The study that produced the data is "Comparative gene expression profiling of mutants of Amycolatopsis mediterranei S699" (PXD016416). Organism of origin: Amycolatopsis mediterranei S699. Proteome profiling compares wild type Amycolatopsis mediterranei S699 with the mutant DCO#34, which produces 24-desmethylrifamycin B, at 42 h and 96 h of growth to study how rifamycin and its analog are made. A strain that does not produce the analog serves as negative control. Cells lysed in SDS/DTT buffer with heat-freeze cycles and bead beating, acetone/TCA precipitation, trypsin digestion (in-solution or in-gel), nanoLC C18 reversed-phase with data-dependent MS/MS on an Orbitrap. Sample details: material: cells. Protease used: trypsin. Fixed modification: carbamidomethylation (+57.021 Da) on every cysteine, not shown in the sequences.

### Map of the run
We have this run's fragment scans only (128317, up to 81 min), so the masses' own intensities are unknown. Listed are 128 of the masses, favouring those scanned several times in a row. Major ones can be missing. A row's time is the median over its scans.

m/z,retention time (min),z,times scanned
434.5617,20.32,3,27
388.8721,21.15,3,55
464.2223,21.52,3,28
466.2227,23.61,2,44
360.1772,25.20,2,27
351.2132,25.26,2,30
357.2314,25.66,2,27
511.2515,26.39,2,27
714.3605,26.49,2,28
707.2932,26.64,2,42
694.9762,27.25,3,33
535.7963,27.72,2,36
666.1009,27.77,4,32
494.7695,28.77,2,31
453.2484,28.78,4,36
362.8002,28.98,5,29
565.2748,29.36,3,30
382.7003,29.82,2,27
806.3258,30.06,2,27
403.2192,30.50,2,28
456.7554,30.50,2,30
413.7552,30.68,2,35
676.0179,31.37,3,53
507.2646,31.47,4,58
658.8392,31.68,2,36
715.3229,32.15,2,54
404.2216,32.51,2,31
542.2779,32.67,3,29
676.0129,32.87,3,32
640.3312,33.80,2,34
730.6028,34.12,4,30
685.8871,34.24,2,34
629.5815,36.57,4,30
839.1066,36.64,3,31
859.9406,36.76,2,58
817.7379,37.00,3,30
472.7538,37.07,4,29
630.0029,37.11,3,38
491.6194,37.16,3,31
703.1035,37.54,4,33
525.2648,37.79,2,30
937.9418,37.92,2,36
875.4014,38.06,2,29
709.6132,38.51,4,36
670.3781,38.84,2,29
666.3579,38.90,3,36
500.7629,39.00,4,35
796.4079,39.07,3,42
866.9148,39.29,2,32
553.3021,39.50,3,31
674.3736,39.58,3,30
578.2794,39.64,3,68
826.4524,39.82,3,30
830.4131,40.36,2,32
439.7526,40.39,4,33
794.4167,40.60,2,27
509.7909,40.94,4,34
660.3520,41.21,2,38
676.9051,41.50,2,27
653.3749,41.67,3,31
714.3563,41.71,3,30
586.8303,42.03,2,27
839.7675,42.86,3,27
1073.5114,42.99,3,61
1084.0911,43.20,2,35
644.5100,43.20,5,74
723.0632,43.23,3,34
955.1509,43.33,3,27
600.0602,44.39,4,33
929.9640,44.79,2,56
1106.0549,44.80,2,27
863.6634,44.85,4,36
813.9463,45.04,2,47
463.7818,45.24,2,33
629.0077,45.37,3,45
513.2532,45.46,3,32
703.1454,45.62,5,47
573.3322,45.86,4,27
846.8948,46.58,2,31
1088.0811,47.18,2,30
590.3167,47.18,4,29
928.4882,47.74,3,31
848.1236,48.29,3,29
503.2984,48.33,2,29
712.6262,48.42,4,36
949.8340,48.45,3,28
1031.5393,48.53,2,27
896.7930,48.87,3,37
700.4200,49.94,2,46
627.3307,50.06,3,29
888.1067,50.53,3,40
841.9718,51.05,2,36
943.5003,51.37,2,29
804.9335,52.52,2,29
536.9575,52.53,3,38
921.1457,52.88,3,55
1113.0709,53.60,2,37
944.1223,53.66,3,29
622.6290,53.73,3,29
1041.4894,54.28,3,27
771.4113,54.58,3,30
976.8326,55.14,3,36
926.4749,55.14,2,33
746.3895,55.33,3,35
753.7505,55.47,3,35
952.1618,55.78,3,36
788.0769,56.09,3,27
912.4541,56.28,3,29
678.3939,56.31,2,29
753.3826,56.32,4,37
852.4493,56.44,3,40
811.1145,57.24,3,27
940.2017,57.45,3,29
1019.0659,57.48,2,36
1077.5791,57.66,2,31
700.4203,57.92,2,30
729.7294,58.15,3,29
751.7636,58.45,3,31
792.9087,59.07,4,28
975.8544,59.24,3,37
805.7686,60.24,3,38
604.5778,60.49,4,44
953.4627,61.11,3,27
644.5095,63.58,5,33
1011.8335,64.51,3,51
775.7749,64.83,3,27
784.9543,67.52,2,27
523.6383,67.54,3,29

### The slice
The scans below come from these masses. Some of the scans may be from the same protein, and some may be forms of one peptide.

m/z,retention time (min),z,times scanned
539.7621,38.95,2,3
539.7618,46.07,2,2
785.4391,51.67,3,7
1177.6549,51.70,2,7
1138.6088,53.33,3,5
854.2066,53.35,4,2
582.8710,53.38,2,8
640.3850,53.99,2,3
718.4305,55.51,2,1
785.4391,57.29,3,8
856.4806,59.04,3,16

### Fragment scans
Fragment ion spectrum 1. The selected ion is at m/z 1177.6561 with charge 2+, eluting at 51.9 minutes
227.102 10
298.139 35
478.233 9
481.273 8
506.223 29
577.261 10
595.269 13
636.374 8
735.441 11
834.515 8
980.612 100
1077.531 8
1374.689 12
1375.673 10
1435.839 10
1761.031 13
Peptide call: EPAPEAPVQGVDALPPGSALLVVK, 60%
Identified fragments:
m/z 227.102: b2
m/z 298.139: b3
m/z 481.273: int(PVQGV)
m/z 506.223: b5-H2O
m/z 577.261: b6-H2O
m/z 595.269: b6
m/z 980.612: y10
m/z 1374.689: b14
m/z 1435.839: y15

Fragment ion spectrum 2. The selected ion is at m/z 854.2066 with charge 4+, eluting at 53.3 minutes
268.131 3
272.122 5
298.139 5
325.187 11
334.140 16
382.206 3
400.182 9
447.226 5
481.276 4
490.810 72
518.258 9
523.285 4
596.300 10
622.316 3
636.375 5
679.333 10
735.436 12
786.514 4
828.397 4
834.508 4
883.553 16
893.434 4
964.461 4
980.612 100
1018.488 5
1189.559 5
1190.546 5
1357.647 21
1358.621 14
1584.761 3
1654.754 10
Peptide call: ADFLAEAEGREPAPEAPVQGVDALPPGSALLVVK, 90%
Identified fragments:
m/z 272.122: int(AEA)
m/z 298.139: int(EPA)
m/z 325.187: int(PVQ)
m/z 334.140: b3
m/z 382.206: int(PVQG)
m/z 400.182: int(QGVD)
m/z 447.226: b4
m/z 481.276: int(PVQGV)
m/z 490.810: y10++
m/z 518.258: b5
m/z 523.285: int(PPGSAL)
m/z 596.300: int(PVQGVD)
m/z 622.316: int(PEAPVQ)
m/z 679.333: b13++
m/z 786.514: y8
m/z 883.553: y9
m/z 980.612: y10
m/z 1018.488: b20++
m/z 1189.559: b11
m/z 1357.647: b13
m/z 1654.754: b16

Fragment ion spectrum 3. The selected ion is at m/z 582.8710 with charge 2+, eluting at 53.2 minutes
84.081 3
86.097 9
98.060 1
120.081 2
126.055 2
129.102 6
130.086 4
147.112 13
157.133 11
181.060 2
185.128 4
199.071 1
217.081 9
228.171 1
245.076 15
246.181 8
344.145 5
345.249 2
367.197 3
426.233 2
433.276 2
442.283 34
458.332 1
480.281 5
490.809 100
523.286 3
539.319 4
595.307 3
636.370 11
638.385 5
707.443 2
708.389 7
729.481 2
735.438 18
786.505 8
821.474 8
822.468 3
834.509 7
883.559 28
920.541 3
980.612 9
Relative to scan 2, this peptide measures about 2249.07 Da lighter. Recurring here: that scan's y8, y9, y10 and y10++.
Peptide call: ALPPGSALLVVK, 99%
Identified fragments:
m/z 84.081: imm K-NH3
m/z 86.097: imm L/I
m/z 129.102: y1-H2O
m/z 130.086: y1-NH3
m/z 147.112: y1
m/z 157.133: a2
m/z 185.128: b2
m/z 228.171: y2-H2O
m/z 246.181: y2
m/z 345.249: y3
m/z 426.233: int(PGSAL)
m/z 433.276: y9-H2O++
m/z 442.283: y9++
m/z 458.332: y4
m/z 490.809: y10++
m/z 523.286: b6
m/z 539.319: int(PGSALL)
m/z 729.481: y7
m/z 786.505: y8
m/z 883.559: y9
m/z 980.612: y10

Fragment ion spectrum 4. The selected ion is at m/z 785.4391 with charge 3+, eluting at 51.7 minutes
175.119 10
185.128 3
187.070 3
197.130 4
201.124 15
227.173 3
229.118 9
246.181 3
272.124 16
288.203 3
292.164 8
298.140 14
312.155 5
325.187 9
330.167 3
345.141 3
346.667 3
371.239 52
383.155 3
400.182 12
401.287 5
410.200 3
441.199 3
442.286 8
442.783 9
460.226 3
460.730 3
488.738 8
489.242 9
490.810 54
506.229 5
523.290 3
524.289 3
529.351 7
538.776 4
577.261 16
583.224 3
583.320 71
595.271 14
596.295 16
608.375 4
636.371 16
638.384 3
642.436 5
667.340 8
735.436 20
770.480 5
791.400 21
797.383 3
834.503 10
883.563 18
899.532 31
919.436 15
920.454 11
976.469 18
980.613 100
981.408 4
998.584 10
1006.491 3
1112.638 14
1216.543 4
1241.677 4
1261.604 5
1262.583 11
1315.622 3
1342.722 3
Compared with scan 2, the neutral mass is about 1059.50 Da lighter. Shared peaks include scan 2's y9, y10 and y10++. Moved by the same mass: that scan's b13 to 298.140 (b3 here).
Peptide call: EPAPEAPVQGVDALPPGSALLVVK, 85%
Identified fragments:
m/z 246.181: y2
m/z 272.124: int(GVD)
m/z 298.140: b3
m/z 325.187: int(PVQ)
m/z 400.182: int(QGVD)
m/z 442.286: y9++
m/z 490.810: y10++
m/z 506.229: b5-H2O
m/z 523.290: int(PPGSAL)
m/z 577.261: b6-H2O
m/z 595.271: b6
m/z 791.400: b8
m/z 883.563: y9
m/z 976.469: b10
m/z 980.613: y10
m/z 1261.604: b13

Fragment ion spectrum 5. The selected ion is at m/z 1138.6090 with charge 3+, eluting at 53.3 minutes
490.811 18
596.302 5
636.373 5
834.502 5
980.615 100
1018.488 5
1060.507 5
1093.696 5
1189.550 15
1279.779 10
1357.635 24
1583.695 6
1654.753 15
Same neutral mass as scan 2, at another charge and at about the same time. The peaks in common include scan 2's b11, b13, b16, b20++, y10 and y10++.
Peptide call: ADFLAEAEGREPAPEAPVQGVDALPPGSALLVVK, 60%
Identified fragments:
m/z 490.811: y10++
m/z 596.302: int(PVQGVD)
m/z 980.615: y10
m/z 1018.488: b20++
m/z 1060.507: b10
m/z 1093.696: y11
m/z 1189.550: b11
m/z 1357.635: b13
m/z 1654.753: b16

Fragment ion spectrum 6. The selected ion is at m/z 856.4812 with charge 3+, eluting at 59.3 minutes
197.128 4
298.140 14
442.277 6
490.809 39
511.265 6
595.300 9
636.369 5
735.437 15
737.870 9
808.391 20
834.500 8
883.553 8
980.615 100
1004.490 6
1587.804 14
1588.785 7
Relative to scan 4, the neutral mass is about 213.13 Da heavier. The peaks in common include scan 4's y9, y9++, y10 and y10++. Moved by the same mass: that scan's b3 to 511.265 (b5 here), b6 to 808.391 (b8 here).
Peptide call: GREPAPEAPVQGVDALPPGSALLVVK, 60%
Identified fragments:
m/z 197.128: int(PV)
m/z 298.140: int(EPA)
m/z 442.277: y9++
m/z 490.809: y10++
m/z 511.265: b5
m/z 595.300: b12++
m/z 737.870: b15++
m/z 808.391: b8
m/z 883.553: y9
m/z 980.615: y10
m/z 1587.804: b16

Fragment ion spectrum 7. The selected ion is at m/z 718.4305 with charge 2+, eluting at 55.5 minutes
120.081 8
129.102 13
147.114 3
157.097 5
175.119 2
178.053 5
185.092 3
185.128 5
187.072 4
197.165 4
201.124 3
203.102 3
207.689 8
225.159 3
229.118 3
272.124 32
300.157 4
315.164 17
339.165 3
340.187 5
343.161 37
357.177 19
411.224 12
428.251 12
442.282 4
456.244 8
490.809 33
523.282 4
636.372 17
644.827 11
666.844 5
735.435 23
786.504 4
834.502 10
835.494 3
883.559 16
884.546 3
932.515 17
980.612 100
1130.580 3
Relative to scan 3, the neutral mass is about 271.12 Da heavier. The peaks in common include that scan's y1, y8, y9, y9++, y10 and y10++. Shifted by that mass: scan 3's b2 to 456.244 (b5 here).
Peptide call: GVDALPPGSALLVVK, 99%
Identified fragments:
m/z 129.102: a2
m/z 147.114: y1
m/z 157.097: b2
m/z 185.128: int(AL)
m/z 187.072: int(DA)
m/z 272.124: b3
m/z 300.157: int(DAL)
m/z 315.164: a4
m/z 339.165: int(PPGS)
m/z 343.161: b4
m/z 428.251: a5
m/z 442.282: y9++
m/z 456.244: b5
m/z 490.809: y10++
m/z 523.282: int(PPGSAL)
m/z 786.504: y8
m/z 883.559: y9
m/z 980.612: y10

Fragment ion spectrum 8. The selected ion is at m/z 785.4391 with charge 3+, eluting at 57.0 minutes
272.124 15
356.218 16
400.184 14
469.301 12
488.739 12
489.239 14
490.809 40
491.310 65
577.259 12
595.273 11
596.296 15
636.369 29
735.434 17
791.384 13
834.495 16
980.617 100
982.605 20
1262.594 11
The same precursor as scan 4, but 5 min later. Recurring here: scan 4's b6, b8, y10 and y10++.
Peptide call: EPAPEAPVQGVDALPPGSALLVVK, 60%
Identified fragments:
m/z 272.124: int(GVD)
m/z 400.184: int(QGVD)
m/z 490.809: y10++
m/z 577.259: b6-H2O
m/z 595.273: b6
m/z 791.384: b8
m/z 980.617: y10

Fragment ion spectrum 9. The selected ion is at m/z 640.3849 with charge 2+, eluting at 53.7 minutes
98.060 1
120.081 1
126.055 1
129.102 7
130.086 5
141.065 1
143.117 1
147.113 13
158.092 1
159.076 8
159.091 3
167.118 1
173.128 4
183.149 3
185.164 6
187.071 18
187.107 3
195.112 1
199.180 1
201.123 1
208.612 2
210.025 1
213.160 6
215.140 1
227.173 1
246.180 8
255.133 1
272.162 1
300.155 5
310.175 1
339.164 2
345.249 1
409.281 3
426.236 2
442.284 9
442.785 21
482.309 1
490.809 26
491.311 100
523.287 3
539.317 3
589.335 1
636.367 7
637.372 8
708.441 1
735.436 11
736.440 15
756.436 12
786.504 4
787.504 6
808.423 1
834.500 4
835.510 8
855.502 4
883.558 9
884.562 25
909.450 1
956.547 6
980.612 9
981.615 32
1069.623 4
Relative to scan 3, this peptide measures about 115.03 Da heavier. The peaks in common include scan 3's y1, y2, y3, y8, y9, y9++, y10 and y10++. Moved by the same mass: scan 3's b2 to 300.155 (b3 here).
Peptide call: DALPPGSALLVVK, 99%
Identified fragments:
m/z 129.102: y1-H2O
m/z 130.086: y1-NH3
m/z 147.113: y1
m/z 159.076: a2
m/z 187.071: b2
m/z 246.180: y2
m/z 272.162: a3
m/z 300.155: b3
m/z 339.164: int(PPGS)
m/z 345.249: y3
m/z 426.236: int(PGSAL)
m/z 442.284: y9++
m/z 490.809: y10++
m/z 523.287: int(PPGSAL)
m/z 539.317: int(PGSALL)
m/z 786.504: y8
m/z 883.558: y9
m/z 980.612: y10

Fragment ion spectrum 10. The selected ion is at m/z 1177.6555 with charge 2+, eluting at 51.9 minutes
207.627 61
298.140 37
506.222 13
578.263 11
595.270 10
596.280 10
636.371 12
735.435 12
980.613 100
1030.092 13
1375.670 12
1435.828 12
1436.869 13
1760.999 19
Same neutral mass as scan 4, at another charge and at about the same time. Recurring here: scan 4's b3, b6 and y10.
Peptide call: EPAPEAPVQGVDALPPGSALLVVK, 60%
Identified fragments:
m/z 298.140: b3
m/z 506.222: b5-H2O
m/z 595.270: b6
m/z 980.613: y10
m/z 1435.828: y15

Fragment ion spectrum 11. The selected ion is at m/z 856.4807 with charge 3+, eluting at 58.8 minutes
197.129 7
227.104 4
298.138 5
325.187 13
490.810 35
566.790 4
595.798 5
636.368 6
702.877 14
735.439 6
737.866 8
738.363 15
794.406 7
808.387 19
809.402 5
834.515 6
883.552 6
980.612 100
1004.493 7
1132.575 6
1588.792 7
Against scan 4, the neutral mass is about 213.12 Da heavier. Recurring here: that scan's y9, y10 and y10++. Moved by the same mass: that scan's b6 to 808.387 (b8 here).
Peptide call: GREPAPEAPVQGVDALPPGSALLVVK, 60%
Identified fragments:
m/z 197.129: int(PV)
m/z 227.104: int(EP)
m/z 298.138: int(EPA)
m/z 325.187: int(PVQ)
m/z 490.810: y10++
m/z 566.790: b11++
m/z 737.866: b15++
m/z 738.363: b15++ isotope
m/z 794.406: b16++
m/z 808.387: b8
m/z 883.552: y9
m/z 980.612: y10
m/z 1132.575: b11

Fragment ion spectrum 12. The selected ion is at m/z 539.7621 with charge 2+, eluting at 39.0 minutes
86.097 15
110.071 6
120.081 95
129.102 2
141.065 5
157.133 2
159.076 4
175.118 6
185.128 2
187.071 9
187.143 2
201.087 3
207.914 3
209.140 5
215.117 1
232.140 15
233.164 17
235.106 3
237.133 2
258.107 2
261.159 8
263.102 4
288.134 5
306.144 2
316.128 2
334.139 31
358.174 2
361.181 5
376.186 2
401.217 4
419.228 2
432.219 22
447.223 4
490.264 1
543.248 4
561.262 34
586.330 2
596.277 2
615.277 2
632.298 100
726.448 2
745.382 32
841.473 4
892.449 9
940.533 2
Peptide call: ADFLAEAEGR, 99%
Identified fragments:
m/z 86.097: imm L/I
m/z 120.081: imm F
m/z 157.133: int(LA-CO)
m/z 159.076: a2
m/z 175.118: y1
m/z 185.128: int(LA)
m/z 187.071: b2
m/z 201.087: int(AE)
m/z 232.140: y2
m/z 233.164: int(FL-CO)
m/z 235.106: int(DF-CO)
m/z 258.107: int(AEG)
m/z 261.159: int(FL)
m/z 263.102: int(DF)
m/z 306.144: a3
m/z 316.128: b3-H2O
m/z 334.139: b3
m/z 361.181: y3
m/z 376.186: int(DFL)
m/z 419.228: a4
m/z 432.219: y4
m/z 447.223: b4
m/z 543.248: y5-H2O
m/z 561.262: y5
m/z 615.277: y6-NH3
m/z 632.298: y6
m/z 745.382: y7
m/z 892.449: y8

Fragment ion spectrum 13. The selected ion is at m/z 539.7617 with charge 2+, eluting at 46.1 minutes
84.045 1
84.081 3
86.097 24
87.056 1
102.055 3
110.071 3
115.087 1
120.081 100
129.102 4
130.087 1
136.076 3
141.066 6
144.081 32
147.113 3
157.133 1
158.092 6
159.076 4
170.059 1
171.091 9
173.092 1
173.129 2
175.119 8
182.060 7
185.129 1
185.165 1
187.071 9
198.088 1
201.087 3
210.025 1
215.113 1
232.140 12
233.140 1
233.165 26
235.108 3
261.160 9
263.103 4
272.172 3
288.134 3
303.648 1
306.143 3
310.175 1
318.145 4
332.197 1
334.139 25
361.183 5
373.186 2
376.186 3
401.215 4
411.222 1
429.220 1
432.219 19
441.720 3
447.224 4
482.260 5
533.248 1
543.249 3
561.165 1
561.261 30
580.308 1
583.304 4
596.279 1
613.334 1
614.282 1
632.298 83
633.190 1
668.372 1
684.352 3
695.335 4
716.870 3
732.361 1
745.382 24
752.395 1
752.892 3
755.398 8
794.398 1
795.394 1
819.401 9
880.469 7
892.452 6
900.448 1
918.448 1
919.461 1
Same precursor as scan 12, but 7 min later. The peaks in common include scan 12's y1, y2, y3, y4, y5, y6, y7 and y8.
Peptide call: ADFLAEAEGR, 99%
Identified fragments:
m/z 84.045: imm E-H2O
m/z 86.097: imm L/I
m/z 102.055: imm E
m/z 120.081: imm F
m/z 157.133: int(LA-CO)
m/z 158.092: y1-NH3
m/z 159.076: a2
m/z 173.092: int(AE-CO)
m/z 175.119: y1
m/z 185.129: int(LA)
m/z 187.071: b2
m/z 201.087: int(AE)
m/z 215.113: y2-NH3
m/z 232.140: y2
m/z 233.165: int(FL-CO)
m/z 235.108: int(DF-CO)
m/z 261.160: int(FL)
m/z 263.103: int(DF)
m/z 306.143: a3
m/z 332.197: int(FLA)
m/z 334.139: b3
m/z 361.183: y3
m/z 376.186: int(DFL)
m/z 432.219: y4
m/z 447.224: b4
m/z 543.249: y5-H2O
m/z 561.261: y5
m/z 614.282: y6-H2O
m/z 632.298: y6
m/z 745.382: y7
m/z 892.452: y8

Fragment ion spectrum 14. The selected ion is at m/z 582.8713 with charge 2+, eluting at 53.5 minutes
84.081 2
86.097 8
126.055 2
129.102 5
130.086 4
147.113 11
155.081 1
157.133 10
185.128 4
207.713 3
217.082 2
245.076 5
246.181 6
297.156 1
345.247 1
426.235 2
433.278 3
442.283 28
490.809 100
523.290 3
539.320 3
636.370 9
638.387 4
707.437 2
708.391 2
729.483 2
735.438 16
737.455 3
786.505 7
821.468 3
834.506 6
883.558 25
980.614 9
The same precursor as scan 3 and at about the same time. The peaks in common include that scan's y2, y3, y7, y8, y9, y9++, y10 and y10++.
Peptide call: ALPPGSALLVVK, 99%
Identified fragments:
m/z 84.081: imm K-NH3
m/z 86.097: imm L/I
m/z 129.102: y1-H2O
m/z 130.086: y1-NH3
m/z 147.113: y1
m/z 155.081: int(PG)
m/z 157.133: a2
m/z 185.128: b2
m/z 246.181: y2
m/z 345.247: y3
m/z 426.235: int(PGSAL)
m/z 433.278: y9-H2O++
m/z 442.283: y9++
m/z 490.809: y10++
m/z 523.290: b6
m/z 539.320: int(PGSALL)
m/z 729.483: y7
m/z 786.505: y8
m/z 883.558: y9
m/z 980.614: y10

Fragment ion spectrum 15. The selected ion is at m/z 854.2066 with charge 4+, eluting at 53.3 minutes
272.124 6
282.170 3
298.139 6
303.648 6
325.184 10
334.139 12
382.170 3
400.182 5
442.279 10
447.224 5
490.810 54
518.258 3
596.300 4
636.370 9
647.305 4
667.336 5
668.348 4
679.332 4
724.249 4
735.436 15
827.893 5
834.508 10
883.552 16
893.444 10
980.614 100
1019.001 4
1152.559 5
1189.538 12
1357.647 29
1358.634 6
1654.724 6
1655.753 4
Same precursor as scan 2 and at about the same time. The peaks in common include scan 2's b4, b5, b11, b13, b13++, y9, y10 and y10++.
Peptide call: ADFLAEAEGREPAPEAPVQGVDALPPGSALLVVK, 90%
Identified fragments:
m/z 272.124: int(AEA)
m/z 298.139: int(EPA)
m/z 325.184: int(PVQ)
m/z 334.139: b3
m/z 400.182: int(QGVD)
m/z 442.279: y9++
m/z 447.224: b4
m/z 490.810: y10++
m/z 518.258: b5
m/z 596.300: int(PVQGVD)
m/z 647.305: b6
m/z 679.332: b13++
m/z 827.893: b16++
m/z 883.552: y9
m/z 980.614: y10
m/z 1152.559: b23-NH3++
m/z 1189.538: b11
m/z 1357.647: b13

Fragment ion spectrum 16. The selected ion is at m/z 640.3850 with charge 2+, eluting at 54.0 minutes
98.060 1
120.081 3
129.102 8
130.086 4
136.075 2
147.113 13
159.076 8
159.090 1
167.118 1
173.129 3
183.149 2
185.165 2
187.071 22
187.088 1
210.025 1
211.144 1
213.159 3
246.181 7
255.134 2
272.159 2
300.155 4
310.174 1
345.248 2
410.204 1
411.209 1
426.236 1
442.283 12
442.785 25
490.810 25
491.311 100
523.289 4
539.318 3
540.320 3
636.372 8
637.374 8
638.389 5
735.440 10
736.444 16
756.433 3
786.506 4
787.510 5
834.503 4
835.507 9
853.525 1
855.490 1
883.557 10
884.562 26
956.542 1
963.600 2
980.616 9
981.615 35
The same precursor as scan 9 and at about the same time. The peaks in common include scan 9's y1, y2, y3, y8, y9, y9++, y10 and y10++.
Peptide call: DALPPGSALLVVK, 99%
Identified fragments:
m/z 129.102: y1-H2O
m/z 130.086: y1-NH3
m/z 147.113: y1
m/z 159.076: a2
m/z 187.071: b2
m/z 246.181: y2
m/z 272.159: a3
m/z 300.155: b3
m/z 345.248: y3
m/z 410.204: int(PPGSA)
m/z 426.236: int(PGSAL)
m/z 442.283: y9++
m/z 490.810: y10++
m/z 523.289: int(PPGSAL)
m/z 539.318: int(PGSALL)
m/z 786.506: y8
m/z 883.557: y9
m/z 980.616: y10

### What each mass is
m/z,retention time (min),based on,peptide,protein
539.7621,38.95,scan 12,ADFLAEAEGR,FHA domain-containing protein (A0A9R0UA78)
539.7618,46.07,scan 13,ADFLAEAEGR,FHA domain-containing protein (A0A9R0UA78)
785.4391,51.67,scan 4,EPAPEAPVQGVDALPPGSALLVVK,FHA domain-containing protein (A0A9R0UA78)
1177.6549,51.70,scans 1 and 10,EPAPEAPVQGVDALPPGSALLVVK (uncertain),"FHA domain-containing protein (A0A9R0UA78), if the peptide is right"
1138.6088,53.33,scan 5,ADFLAEAEGREPAPEAPVQGVDALPPGSALLVVK (uncertain),"FHA domain-containing protein (A0A9R0UA78), if the peptide is right"
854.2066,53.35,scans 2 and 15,ADFLAEAEGREPAPEAPVQGVDALPPGSALLVVK,FHA domain-containing protein (A0A9R0UA78)
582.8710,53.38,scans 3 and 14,ALPPGSALLVVK,FHA domain-containing protein (A0A9R0UA78)
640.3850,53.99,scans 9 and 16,DALPPGSALLVVK,FHA domain-containing protein (A0A9R0UA78)
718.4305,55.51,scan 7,GVDALPPGSALLVVK,FHA domain-containing protein (A0A9R0UA78)
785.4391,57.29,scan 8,EPAPEAPVQGVDALPPGSALLVVK (uncertain),"FHA domain-containing protein (A0A9R0UA78), if the peptide is right"
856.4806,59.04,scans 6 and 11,GREPAPEAPVQGVDALPPGSALLVVK (uncertain),"FHA domain-containing protein (A0A9R0UA78), if the peptide is right"

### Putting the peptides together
- Scans 2, 3, 4, 7, 9, 12, 13, 14, 15 and 16: 6 peptides of FHA domain-containing protein (RAM_25405, A0A9R0UA78). These scans cover residues 24-57 of its 154 residues. Scans 1, 5, 6, 8, 10 and 11 may belong here too.